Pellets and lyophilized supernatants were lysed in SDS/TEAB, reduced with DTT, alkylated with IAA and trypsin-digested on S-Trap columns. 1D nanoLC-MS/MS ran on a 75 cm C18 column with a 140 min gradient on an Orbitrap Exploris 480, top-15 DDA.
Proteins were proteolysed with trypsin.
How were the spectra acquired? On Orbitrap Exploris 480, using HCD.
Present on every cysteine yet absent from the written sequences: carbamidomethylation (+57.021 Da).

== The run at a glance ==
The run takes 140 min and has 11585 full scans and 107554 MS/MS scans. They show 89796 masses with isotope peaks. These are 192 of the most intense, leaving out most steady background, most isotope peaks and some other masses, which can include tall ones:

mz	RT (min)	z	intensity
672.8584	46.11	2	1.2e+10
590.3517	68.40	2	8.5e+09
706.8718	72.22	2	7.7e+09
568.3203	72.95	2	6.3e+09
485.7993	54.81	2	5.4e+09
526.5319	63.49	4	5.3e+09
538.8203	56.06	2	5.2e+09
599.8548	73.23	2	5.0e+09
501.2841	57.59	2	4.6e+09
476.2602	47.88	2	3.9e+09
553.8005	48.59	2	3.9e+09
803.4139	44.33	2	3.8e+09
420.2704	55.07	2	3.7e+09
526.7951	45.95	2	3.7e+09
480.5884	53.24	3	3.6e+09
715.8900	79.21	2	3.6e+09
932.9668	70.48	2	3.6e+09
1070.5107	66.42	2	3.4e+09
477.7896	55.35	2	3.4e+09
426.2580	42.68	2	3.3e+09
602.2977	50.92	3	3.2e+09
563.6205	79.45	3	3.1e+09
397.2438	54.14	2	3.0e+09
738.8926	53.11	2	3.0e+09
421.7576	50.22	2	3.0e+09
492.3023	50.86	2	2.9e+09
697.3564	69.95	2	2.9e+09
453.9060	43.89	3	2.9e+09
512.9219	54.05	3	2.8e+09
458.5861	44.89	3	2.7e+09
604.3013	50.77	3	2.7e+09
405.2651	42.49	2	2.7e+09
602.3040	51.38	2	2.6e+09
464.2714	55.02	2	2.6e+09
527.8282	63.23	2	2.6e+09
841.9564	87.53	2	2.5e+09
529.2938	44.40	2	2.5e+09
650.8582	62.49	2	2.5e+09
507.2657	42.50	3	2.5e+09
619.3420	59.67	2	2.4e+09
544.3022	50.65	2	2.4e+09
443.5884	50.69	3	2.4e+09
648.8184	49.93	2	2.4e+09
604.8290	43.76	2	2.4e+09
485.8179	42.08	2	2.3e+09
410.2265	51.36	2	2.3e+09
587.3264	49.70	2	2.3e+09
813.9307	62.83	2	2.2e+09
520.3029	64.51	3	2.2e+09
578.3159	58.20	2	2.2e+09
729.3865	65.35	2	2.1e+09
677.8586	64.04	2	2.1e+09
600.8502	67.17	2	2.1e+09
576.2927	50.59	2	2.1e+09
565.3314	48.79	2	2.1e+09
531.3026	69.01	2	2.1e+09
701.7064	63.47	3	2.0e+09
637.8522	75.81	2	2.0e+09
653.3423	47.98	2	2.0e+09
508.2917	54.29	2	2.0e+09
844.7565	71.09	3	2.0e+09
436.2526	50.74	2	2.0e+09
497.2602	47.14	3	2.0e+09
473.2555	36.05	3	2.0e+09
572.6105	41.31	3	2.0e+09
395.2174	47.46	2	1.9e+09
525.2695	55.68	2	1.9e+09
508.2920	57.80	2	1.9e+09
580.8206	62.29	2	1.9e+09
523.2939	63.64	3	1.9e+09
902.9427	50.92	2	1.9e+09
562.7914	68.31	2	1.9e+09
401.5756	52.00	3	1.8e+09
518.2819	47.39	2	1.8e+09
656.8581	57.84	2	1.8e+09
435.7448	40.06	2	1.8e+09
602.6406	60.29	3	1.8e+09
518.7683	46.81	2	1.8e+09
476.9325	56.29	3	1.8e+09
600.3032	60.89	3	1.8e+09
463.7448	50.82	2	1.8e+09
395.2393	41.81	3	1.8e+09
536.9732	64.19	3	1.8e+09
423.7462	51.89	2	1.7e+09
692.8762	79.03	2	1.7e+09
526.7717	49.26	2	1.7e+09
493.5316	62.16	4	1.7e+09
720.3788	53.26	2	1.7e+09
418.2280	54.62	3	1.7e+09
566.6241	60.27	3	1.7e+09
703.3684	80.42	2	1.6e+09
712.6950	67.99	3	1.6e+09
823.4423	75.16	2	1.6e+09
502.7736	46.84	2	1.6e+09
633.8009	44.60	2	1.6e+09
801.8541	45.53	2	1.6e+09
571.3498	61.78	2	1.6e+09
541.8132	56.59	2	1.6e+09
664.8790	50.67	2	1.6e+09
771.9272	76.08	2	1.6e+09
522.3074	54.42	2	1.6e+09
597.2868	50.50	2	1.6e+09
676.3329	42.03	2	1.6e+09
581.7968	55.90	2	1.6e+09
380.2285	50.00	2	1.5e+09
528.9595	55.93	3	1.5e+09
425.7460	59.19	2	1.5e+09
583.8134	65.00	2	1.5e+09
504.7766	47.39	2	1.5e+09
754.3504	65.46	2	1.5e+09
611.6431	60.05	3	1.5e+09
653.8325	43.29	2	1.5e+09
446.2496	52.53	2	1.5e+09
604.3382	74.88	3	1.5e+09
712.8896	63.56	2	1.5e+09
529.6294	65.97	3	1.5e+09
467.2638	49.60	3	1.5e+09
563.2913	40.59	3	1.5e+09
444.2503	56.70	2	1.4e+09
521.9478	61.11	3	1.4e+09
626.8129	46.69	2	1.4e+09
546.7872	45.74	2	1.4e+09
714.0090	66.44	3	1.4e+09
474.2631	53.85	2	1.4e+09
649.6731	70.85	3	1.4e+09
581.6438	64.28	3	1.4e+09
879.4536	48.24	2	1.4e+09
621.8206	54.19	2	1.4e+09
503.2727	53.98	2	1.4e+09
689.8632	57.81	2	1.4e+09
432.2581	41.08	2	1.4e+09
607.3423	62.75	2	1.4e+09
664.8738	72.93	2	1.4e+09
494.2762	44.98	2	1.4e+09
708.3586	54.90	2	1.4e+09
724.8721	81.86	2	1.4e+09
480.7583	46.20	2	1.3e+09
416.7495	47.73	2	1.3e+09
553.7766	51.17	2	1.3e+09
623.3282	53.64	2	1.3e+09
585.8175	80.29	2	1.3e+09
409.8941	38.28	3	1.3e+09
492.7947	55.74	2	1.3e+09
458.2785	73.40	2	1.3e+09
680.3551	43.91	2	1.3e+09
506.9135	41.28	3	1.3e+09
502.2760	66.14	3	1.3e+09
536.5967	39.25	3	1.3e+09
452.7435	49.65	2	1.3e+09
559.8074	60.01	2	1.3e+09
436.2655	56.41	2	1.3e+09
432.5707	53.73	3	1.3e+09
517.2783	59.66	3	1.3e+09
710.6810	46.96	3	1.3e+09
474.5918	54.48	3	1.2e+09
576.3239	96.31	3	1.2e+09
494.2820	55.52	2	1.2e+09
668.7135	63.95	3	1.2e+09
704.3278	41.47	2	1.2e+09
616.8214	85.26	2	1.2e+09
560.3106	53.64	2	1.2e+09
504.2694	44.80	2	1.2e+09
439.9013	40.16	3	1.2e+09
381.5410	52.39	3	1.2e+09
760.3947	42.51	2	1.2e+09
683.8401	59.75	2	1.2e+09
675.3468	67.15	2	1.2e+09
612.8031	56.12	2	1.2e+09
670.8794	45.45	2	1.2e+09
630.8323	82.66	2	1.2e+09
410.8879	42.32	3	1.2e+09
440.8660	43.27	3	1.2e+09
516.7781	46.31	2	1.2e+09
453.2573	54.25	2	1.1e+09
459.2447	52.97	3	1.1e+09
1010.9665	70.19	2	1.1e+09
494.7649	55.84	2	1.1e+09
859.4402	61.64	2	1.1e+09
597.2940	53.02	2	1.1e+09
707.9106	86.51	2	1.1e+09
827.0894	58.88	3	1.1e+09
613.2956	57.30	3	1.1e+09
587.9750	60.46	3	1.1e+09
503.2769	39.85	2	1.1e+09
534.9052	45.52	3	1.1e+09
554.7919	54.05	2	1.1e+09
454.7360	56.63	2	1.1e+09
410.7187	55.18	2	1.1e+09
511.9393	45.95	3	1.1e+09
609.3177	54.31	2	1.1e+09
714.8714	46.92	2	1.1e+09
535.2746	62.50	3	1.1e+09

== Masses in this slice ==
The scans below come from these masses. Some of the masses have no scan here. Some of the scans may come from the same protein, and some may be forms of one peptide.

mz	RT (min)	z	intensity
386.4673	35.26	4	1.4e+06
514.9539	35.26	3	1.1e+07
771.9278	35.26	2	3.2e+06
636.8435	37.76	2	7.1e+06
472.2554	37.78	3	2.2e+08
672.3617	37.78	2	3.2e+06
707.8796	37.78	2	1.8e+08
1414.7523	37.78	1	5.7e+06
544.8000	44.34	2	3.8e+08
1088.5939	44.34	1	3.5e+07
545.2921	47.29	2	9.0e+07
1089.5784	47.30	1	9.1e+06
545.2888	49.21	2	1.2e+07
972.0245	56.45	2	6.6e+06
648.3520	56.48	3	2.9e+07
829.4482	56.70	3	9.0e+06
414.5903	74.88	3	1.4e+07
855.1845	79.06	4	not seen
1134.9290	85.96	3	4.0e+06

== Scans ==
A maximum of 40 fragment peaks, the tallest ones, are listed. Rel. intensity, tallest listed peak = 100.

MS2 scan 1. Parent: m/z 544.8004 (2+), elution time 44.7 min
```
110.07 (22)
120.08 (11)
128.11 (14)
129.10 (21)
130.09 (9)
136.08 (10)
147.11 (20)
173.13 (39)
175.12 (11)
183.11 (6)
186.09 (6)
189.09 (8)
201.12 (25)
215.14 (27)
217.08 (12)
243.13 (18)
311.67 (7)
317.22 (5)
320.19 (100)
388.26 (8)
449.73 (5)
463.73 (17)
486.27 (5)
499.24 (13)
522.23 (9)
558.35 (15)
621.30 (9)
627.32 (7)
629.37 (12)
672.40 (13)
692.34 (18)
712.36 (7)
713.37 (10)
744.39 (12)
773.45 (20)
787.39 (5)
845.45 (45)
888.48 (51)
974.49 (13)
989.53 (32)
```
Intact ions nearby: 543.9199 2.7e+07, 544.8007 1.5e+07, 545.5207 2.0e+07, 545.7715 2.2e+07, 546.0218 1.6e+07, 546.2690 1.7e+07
Interpretation: VTDTNGLAAVK
Reliability: 0.99
Peak labels: 129.10: y1-H2O, 130.09: y1-NH3, 147.11: y1, 173.13: a2, 183.11: b2-H2O, 201.12: b2, 317.22: y3, 388.26: y4, 486.27: y10-H2O++, 672.40: y7, 773.45: y8, 888.48: y9, 989.53: y10

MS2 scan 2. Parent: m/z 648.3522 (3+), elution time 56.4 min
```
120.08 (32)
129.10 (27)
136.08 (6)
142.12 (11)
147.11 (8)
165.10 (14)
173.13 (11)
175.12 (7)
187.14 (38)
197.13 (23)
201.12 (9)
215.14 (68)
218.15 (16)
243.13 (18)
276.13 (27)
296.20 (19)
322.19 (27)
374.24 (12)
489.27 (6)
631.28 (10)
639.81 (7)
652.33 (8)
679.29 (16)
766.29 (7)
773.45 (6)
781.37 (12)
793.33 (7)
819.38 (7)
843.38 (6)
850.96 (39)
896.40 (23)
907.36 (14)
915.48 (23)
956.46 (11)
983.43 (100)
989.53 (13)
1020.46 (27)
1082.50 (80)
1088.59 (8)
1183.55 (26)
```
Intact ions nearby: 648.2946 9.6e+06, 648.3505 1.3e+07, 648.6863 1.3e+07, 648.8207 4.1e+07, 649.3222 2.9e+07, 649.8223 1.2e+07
Relative to scan 1, the neutral mass is about 854.45 Da heavier. The peaks in common include scan 1's y1, y8 and y10.
Interpretation: IEGAQVEKVTDTNGLAAVK
Reliability: 0.90
Peak labels: 129.10: y1-H2O, 147.11: y1, 215.14: a2, 243.13: b2, 773.45: y8, 850.96: y17++, 915.48: y18++, 989.53: y10, 1088.59: y11

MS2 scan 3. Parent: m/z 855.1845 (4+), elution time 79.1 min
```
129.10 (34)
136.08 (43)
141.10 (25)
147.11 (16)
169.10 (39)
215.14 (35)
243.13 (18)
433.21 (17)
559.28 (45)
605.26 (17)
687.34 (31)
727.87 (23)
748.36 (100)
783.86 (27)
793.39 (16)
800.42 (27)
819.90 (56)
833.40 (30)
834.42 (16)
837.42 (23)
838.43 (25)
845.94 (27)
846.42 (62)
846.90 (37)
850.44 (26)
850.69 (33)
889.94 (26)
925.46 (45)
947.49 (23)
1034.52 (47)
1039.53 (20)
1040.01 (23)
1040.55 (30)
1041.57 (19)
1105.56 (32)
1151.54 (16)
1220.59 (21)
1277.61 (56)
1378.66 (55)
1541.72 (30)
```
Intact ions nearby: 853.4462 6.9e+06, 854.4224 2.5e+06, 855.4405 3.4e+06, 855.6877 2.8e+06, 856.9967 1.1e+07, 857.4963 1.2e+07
Interpretation: ELAQILKEDPTTDIAIVGHTDKVGTYEANM(ox)K selected as M+1
Reliability: 0.85
Could also be: ELAQILKEDPTTDIAIVGH(ox)TDKVGTYEANMK selected as M+1 (0.05)
The peaks do not settle the modification site.
Peak labels under the best match: 129.10: y1-H2O, 136.08: imm. Y, 147.11: y1, 215.14: a2, 243.13: b2, 727.87: b13++, 783.86: y14++, 833.40: y15++, 889.94: y16++, 925.46: y17++

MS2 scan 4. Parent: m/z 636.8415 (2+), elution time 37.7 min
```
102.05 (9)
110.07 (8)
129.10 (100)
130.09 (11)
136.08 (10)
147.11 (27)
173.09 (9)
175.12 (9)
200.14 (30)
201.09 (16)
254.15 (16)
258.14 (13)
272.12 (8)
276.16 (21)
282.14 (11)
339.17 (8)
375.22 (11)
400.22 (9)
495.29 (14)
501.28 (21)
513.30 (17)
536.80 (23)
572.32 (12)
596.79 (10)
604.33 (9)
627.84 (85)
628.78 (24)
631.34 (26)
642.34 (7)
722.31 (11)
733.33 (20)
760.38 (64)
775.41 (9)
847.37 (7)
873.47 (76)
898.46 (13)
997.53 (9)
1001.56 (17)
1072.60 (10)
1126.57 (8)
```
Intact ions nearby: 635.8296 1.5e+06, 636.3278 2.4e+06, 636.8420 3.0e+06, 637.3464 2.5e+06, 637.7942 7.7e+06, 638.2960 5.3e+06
Interpretation: EAAKIEGAQVEK
Reliability: 0.99
Peak labels: 102.05: a1, 129.10: y1-H2O, 130.09: y1-NH3, 147.11: y1, 173.09: a2, 200.14: AK internal, 201.09: b2, 258.14: y2-H2O, 272.12: b3, 276.16: y2, 375.22: y3, 400.22: b4, 495.29: b5-H2O, 501.28: y9++, 513.30: b5, 536.80: y10++, 572.32: y11++, 627.84: prec-H2O++, 631.34: y6, 642.34: b6, 760.38: y7, 873.47: y8, 898.46: b9, 997.53: b10, 1001.56: y9, 1072.60: y10, 1126.57: b11

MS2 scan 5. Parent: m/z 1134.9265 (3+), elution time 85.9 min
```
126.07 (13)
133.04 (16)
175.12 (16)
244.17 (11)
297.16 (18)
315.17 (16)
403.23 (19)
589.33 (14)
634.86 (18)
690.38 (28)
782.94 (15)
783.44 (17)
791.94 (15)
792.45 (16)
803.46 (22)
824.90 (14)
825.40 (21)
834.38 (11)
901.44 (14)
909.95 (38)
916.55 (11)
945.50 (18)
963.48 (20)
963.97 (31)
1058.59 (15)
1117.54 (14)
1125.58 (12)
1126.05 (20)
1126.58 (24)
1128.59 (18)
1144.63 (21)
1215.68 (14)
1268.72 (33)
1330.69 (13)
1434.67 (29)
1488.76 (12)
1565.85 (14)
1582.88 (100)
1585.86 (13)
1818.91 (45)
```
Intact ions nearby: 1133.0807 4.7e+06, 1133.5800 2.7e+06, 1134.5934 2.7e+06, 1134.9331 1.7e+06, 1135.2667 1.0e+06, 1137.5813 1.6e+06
Interpretation: ELAQILKEDPTTDIAIVGHTDKVGTYEANMK selected as M+2
Reliability: 0.40
Peak labels: 825.40: y15++, 945.50: b18-H2O++, 1128.59: prec-NH3+++

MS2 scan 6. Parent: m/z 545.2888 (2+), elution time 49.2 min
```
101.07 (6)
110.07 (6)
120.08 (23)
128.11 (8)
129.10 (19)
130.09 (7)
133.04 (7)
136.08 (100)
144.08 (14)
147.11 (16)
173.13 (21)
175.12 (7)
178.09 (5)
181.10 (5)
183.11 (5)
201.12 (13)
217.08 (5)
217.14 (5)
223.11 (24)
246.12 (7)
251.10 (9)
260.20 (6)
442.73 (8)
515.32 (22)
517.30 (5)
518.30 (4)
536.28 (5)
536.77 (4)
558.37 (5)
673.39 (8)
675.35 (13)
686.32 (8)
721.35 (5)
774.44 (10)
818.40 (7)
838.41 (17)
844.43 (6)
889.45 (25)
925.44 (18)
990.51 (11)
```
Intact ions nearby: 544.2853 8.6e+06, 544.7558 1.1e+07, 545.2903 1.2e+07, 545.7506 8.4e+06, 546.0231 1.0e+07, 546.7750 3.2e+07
Compared with scan 1, this peptide measures about 0.98 Da heavier. Recurring here: that scan's b2 and y1. Shifted by that mass: scan 1's y7 to 673.39, y8 to 774.44, y9 to 889.45, y10 to 990.51.
Interpretation: VTDTN(deam)GLAAVK
Reliability: 0.98
Peak labels: 129.10: y1-H2O, 130.09: y1-NH3, 147.11: y1, 173.13: a2, 183.11: b2-H2O, 201.12: b2, 536.28: prec-H2O++, 536.77: prec-NH3++, 558.37: y6, 673.39: y7, 774.44: y8, 889.45: y9, 990.51: y10

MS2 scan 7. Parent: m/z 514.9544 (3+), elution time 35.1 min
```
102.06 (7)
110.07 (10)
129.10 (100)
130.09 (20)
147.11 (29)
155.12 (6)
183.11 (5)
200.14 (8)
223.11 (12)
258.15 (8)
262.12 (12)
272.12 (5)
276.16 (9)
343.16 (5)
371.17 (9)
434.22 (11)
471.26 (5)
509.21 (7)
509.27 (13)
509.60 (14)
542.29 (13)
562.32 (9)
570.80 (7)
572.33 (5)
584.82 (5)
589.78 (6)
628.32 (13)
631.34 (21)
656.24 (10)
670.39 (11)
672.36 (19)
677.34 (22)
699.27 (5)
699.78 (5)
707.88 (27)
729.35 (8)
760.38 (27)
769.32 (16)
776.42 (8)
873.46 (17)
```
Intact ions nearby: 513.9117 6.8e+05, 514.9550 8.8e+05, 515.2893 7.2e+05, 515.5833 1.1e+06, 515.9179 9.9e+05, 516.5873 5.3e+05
Against scan 4, the neutral mass is about 270.17 Da heavier. Recurring here: that scan's y1, y2, y6, y7, y8 and y11++. Moved by the same mass: that scan's b2 to 471.26 (b5 here), b3 to 542.29 (b6 here), b4 to 670.39 (b7 here).
Interpretation: KAAEAAKIEGAQVEK
Reliability: 0.99
Peak labels: 102.06: imm. E, 129.10: y1-H2O, 130.09: y1-NH3, 147.11: y1, 183.11: b2-NH3, 200.14: b2, 258.15: y2-H2O, 272.12: AAE internal, 276.16: y2, 343.16: AAEA internal, 471.26: b5, 509.27: prec-NH3+++, 509.60: prec-NH3+++ isotope, 542.29: b6, 572.33: y11++, 584.82: b12++, 631.34: y6, 670.39: b7, 672.36: y13++, 707.88: y14++, 760.38: y7, 873.46: y8

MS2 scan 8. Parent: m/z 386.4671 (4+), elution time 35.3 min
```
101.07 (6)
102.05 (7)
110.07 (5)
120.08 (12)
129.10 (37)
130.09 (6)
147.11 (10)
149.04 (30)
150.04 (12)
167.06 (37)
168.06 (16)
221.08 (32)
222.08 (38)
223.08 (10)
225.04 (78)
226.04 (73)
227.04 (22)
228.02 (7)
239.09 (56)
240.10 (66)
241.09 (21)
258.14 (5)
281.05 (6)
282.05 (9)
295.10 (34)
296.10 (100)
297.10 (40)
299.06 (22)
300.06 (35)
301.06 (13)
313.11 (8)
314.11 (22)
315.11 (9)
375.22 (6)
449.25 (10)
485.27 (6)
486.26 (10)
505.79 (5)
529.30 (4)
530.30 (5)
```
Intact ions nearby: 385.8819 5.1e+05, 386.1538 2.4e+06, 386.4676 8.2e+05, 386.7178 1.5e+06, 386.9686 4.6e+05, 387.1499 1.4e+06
Interpretation: KAAEAAKIEGAQVEK
Reliability: 0.60
Peak labels: 101.07: imm. Q, 102.05: imm. E, 129.10: y1-H2O, 130.09: y1-NH3, 147.11: y1, 258.14: y2-H2O, 375.22: y3, 485.27: b10++, 486.26: y4-NH3

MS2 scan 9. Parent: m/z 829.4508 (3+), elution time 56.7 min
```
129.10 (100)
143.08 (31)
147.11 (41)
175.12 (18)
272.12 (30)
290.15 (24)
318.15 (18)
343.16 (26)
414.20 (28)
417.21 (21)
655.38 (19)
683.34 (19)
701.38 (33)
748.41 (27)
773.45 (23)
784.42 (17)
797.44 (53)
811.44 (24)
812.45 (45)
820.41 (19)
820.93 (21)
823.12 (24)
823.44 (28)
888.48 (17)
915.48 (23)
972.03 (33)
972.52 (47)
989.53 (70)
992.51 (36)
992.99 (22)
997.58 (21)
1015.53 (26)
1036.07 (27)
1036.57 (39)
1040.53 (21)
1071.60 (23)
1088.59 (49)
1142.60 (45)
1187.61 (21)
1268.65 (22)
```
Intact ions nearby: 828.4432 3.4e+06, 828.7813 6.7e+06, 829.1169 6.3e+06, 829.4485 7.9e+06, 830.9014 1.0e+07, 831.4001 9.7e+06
Interpretation: AAEAAKIEGAQVEKVTDTNGLAAVK selected as M+2
Reliability: 0.99
Peak labels: 129.10: y1-H2O, 143.08: b2, 147.11: y1, 272.12: b3, 343.16: b4, 414.20: b5, 655.38: b7, 748.41: b15++, 773.45: y8, 784.42: b8, 823.12: prec-NH3+++, 823.44: b9-H2O, 888.48: y9, 915.48: y18++, 972.03: y19++, 972.52: y19++ isotope, 989.53: y10, 992.51: b20++, 1036.07: y20++, 1036.57: y20++ isotope, 1040.53: b11, 1071.60: y21++, 1088.59: y11, 1268.65: b13

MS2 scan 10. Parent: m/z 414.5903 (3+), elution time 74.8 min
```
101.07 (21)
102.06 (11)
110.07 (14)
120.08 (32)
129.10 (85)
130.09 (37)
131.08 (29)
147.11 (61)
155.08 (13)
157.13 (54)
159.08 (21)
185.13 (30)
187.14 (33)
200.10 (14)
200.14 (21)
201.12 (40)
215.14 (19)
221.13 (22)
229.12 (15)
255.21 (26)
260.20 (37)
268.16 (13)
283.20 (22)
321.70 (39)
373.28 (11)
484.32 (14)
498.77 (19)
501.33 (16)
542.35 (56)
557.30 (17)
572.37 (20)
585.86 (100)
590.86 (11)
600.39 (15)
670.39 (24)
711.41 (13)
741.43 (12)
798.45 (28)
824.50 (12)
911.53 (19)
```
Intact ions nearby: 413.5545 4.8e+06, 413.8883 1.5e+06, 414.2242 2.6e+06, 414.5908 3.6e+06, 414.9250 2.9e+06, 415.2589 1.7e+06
Interpretation: ASLRELAQILK
Reliability: 0.99
Peak labels: 101.07: imm. Q, 102.06: imm. E, 129.10: y1-H2O, 130.09: y1-NH3, 131.08: a2, 147.11: y1, 157.13: LA-CO internal, 159.08: b2, 185.13: LA internal, 187.14: y3++, 200.10: AQ internal, 201.12: SL internal, 260.20: y2, 373.28: y3, 484.32: y4-NH3, 542.35: y9++, 557.30: b5, 572.37: y5, 585.86: y10++, 670.39: b6, 741.43: b7

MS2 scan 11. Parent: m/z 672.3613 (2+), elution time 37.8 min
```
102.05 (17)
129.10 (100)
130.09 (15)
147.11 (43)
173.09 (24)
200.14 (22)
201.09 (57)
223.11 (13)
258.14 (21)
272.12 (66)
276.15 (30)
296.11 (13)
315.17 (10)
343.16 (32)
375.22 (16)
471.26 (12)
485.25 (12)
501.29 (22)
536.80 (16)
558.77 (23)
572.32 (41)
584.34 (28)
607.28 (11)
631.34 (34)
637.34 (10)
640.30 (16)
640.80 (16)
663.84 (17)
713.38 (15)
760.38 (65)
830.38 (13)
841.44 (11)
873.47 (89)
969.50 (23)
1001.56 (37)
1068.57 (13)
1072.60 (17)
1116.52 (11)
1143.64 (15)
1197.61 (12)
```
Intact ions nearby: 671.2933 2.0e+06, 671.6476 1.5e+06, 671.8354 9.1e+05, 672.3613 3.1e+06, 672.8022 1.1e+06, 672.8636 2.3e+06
Compared with scan 4, this peptide measures about 71.04 Da heavier. The two peak together, so the shorter may have broken off the longer in the ion source. The peaks in common include that scan's y6, y7, y8, y9, y9++, y10, y10++ and y11++. Shifted by that mass: that scan's b2 to 272.12 (b3 here), b3 to 343.16 (b4 here), b4 to 471.26 (b5 here), b5 to 584.34 (b6 here), b6 to 713.38 (b7 here).
Interpretation: AEAAKIEGAQVEK
Reliability: 0.99
Peak labels: 102.05: imm. E, 129.10: y1-H2O, 130.09: y1-NH3, 147.11: y1, 173.09: a2, 200.14: AK internal, 201.09: b2, 258.14: y2-H2O, 272.12: b3, 276.15: y2, 315.17: a4, 343.16: b4, 375.22: y3, 471.26: b5, 501.29: y9++, 536.80: y10++, 572.32: y11++, 584.34: b6, 631.34: y6, 663.84: prec-NH3++, 713.38: b7, 760.38: y7, 841.44: b9, 873.47: y8, 969.50: b10, 1001.56: y9, 1068.57: b11, 1072.60: y10, 1143.64: y11, 1197.61: b12

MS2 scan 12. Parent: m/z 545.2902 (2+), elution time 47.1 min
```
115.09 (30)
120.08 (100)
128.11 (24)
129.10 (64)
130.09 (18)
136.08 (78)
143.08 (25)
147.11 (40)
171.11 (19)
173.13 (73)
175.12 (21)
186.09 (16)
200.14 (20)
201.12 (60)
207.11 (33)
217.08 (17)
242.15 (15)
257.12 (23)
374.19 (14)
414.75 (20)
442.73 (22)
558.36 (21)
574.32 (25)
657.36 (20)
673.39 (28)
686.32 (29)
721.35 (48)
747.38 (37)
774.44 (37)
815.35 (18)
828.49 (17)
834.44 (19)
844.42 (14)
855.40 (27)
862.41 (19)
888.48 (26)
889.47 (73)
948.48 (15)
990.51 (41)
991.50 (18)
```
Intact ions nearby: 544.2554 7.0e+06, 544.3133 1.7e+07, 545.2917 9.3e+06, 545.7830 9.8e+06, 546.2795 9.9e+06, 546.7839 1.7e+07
Same precursor as scan 6, but 2 min earlier. Shared peaks include scan 6's b2, y1, y6, y7, y8, y9 and y10.
Interpretation: VTDTN(deam)GLAAVK
Reliability: 0.99
Peak labels: 129.10: y1-H2O, 130.09: y1-NH3, 147.11: y1, 173.13: a2, 201.12: b2, 242.15: GLA internal, 558.36: y6, 673.39: y7, 774.44: y8, 844.42: b9, 889.47: y9, 990.51: y10

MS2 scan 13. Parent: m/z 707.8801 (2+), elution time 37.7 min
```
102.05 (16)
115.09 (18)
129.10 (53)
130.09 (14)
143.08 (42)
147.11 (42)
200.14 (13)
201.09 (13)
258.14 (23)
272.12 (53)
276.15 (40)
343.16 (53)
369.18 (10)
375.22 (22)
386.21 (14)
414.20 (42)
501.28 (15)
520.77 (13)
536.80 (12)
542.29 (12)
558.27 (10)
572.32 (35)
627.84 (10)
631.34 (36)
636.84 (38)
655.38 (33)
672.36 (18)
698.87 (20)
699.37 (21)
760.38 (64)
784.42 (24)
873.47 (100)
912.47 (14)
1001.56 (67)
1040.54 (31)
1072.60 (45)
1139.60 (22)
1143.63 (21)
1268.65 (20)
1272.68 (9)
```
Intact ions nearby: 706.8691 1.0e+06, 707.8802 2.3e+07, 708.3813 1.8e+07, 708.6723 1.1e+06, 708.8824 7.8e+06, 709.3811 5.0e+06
Relative to scan 11, this peptide measures about 71.04 Da heavier. The two peak together, so the shorter may have broken off the longer in the ion source. The peaks in common include scan 11's y7, y8, y9, y9++, y10, y10++, y11 and y11++. Shifted by that mass: scan 11's b2 to 272.12 (b3 here), b3 to 343.16 (b4 here), b4 to 414.20 (b5 here), b5 to 542.29 (b6 here), b6 to 655.38 (b7 here).
Interpretation: AAEAAKIEGAQVEK
Reliability: 0.99
Peak labels: 102.05: imm. E, 115.09: a2, 129.10: y1-H2O, 130.09: y1-NH3, 143.08: b2, 147.11: y1, 200.14: AK internal, 201.09: AE internal, 258.14: y2-H2O, 272.12: b3, 276.15: y2, 343.16: b4, 375.22: y3, 386.21: a5, 414.20: b5, 501.28: y9++, 520.77: b11++, 536.80: y10++, 542.29: b6, 572.32: y11++, 627.84: y12-H2O++, 631.34: y6, 636.84: y12++, 655.38: b7, 672.36: y13++, 698.87: prec-H2O++, 699.37: prec-NH3++, 760.38: y7, 784.42: b8, 873.47: y8, 912.47: b10, 1001.56: y9, 1040.54: b11, 1072.60: y10, 1139.60: b12, 1143.63: y11, 1268.65: b13, 1272.68: y12

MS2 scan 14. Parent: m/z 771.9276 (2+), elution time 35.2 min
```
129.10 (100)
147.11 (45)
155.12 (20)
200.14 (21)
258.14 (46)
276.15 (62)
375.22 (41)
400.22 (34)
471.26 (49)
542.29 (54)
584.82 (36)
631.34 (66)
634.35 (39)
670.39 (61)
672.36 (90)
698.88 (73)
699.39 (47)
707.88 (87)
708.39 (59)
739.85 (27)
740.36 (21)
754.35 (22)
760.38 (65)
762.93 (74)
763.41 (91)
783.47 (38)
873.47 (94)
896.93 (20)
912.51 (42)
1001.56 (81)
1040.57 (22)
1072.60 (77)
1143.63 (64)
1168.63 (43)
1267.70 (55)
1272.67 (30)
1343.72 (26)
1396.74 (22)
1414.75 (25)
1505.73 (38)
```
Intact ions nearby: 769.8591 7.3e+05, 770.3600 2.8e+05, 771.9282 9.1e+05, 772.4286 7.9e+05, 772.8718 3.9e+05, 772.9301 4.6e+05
Same neutral mass as scan 7, in a different charge state and at about the same time. Shared peaks include that scan's b12++, y1, y2, y6, y7, y8, y13++ and y14++.
Interpretation: KAAEAAKIEGAQVEK
Reliability: 0.99
Peak labels: 129.10: y1-H2O, 147.11: y1, 200.14: b2, 258.14: y2-H2O, 276.15: y2, 375.22: y3, 400.22: b4, 471.26: b5, 542.29: b6, 584.82: b12++, 631.34: y6, 634.35: b13++, 670.39: b7, 672.36: y13++, 698.88: b14++, 707.88: y14++, 760.38: y7, 762.93: prec-H2O++, 763.41: prec-NH3++, 783.47: b8, 873.47: y8, 912.51: b9, 1001.56: y9, 1040.57: b11, 1072.60: y10, 1143.63: y11, 1168.63: b12, 1267.70: b13, 1272.67: y12, 1343.72: y13, 1396.74: b14, 1414.75: y14

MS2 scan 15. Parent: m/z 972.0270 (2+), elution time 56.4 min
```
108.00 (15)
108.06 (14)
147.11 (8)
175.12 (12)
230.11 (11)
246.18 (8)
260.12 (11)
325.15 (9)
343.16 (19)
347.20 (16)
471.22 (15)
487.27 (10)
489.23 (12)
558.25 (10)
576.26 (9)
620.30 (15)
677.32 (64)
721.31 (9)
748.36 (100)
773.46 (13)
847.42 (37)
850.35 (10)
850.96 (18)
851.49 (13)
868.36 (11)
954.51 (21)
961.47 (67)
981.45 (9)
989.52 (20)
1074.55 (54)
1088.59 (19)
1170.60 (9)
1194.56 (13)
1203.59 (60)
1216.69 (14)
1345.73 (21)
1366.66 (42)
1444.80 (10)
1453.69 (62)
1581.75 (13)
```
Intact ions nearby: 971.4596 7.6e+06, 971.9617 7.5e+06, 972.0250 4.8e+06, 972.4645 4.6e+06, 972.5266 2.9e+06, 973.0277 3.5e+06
Same neutral mass as scan 2, in a different charge state and at about the same time. Recurring here: scan 2's y1, y8, y10, y11 and y17++.
Interpretation: IEGAQVEKVTDTNGLAAVK
Reliability: 0.99
Peak labels: 147.11: y1, 246.18: y2, 773.46: y8, 850.96: y17++, 989.52: y10, 1088.59: y11, 1170.60: b11, 1216.69: y12, 1345.73: y13, 1444.80: y14
Likely also present: TGTTQSYELNVAGGTDATR [z=2] - 175.12: y1, 260.12: b3, 347.20: y3, 489.23: b5, 576.26: b6, 620.30: y6, 677.32: y7, 748.36: y8, 847.42: y9, 868.36: b8, 961.47: y10, 981.45: b9, 1074.55: y11, 1194.56: b11, 1203.59: y12, 1366.66: y13, 1453.69: y14, 1581.75: y15

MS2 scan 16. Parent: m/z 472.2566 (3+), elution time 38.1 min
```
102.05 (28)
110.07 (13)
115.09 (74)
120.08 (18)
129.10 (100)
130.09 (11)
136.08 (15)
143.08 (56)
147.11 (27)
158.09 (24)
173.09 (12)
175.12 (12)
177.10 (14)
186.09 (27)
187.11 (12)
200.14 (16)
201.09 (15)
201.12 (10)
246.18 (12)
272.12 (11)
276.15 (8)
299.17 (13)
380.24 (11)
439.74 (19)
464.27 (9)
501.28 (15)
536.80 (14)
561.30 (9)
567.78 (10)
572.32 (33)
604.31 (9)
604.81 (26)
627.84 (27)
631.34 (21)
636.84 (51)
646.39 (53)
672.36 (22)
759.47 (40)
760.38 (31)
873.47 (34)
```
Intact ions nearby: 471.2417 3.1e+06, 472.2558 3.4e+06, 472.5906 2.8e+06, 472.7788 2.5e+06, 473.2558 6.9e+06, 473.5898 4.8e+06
The same neutral mass as scan 13, at another charge and at about the same time. Recurring here: that scan's y6, y7, y8, y9++, y10++, y11++, y12++ and y13++.
Interpretation: AAEAAKIEGAQVEK
Reliability: 0.99
Peak labels: 102.05: imm. E, 115.09: a2, 129.10: y1-H2O, 130.09: y1-NH3, 143.08: b2, 147.11: y1, 173.09: AE-CO internal, 200.14: AK internal, 201.09: AE internal, 272.12: b3, 276.15: y2, 299.17: AQV internal, 501.28: y9++, 536.80: y10++, 561.30: b12-H2O++, 572.32: y11++, 627.84: y12-H2O++, 631.34: y6, 636.84: y12++, 672.36: y13++, 760.38: y7, 873.47: y8

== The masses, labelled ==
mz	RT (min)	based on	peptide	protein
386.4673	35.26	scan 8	KAAEAAKIEGAQVEK (uncertain)	OmpA family protein (A0A414LKV0), if the peptide is right
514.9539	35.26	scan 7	KAAEAAKIEGAQVEK	OmpA family protein (A0A414LKV0)
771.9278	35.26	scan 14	KAAEAAKIEGAQVEK	OmpA family protein (A0A414LKV0)
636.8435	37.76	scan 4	EAAKIEGAQVEK	OmpA family protein (A0A414LKV0)
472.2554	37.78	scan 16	AAEAAKIEGAQVEK	OmpA family protein (A0A414LKV0)
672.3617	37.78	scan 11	AEAAKIEGAQVEK	OmpA family protein (A0A414LKV0)
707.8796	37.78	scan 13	AAEAAKIEGAQVEK	OmpA family protein (A0A414LKV0)
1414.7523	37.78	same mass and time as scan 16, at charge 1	AAEAAKIEGAQVEK	OmpA family protein (A0A414LKV0)
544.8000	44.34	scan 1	VTDTNGLAAVK	OmpA family protein (A0A414LKV0)
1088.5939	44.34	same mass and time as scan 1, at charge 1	VTDTNGLAAVK	OmpA family protein (A0A414LKV0)
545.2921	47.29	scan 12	VTDTN(deam)GLAAVK	OmpA family protein (A0A414LKV0)
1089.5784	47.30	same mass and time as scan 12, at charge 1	VTDTN(deam)GLAAVK	OmpA family protein (A0A414LKV0)
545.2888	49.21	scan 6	VTDTN(deam)GLAAVK	OmpA family protein (A0A414LKV0)
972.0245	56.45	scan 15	IEGAQVEKVTDTNGLAAVK	OmpA family protein (A0A414LKV0)
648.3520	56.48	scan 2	IEGAQVEKVTDTNGLAAVK	OmpA family protein (A0A414LKV0)
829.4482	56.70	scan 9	AAEAAKIEGAQVEKVTDTNGLAAVK selected as M+2	OmpA family protein (A0A414LKV0)
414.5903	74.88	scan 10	ASLRELAQILK	OmpA family protein (A0A414LKV0)
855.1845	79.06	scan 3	ELAQILKEDPTTDIAIVGHTDKVGTYEANM(ox)K selected as M+1 (site uncertain)	OmpA family protein (A0A414LKV0)
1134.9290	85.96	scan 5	ELAQILKEDPTTDIAIVGHTDKVGTYEANMK selected as M+2 (only a guess)	OmpA family protein (A0A414LKV0), if the peptide is right

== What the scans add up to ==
- Scans 1, 2, 3, 4, 6, 7, 9, 10, 11, 12, 13, 14, 15 and 16: 9 peptides of OmpA family protein (DW712_00665, A0A414LKV0, Bacteroides intestinalis). These scans cover residues 79-104 and 126-160 of its 224 residues. Scans 5 and 8 may belong here too.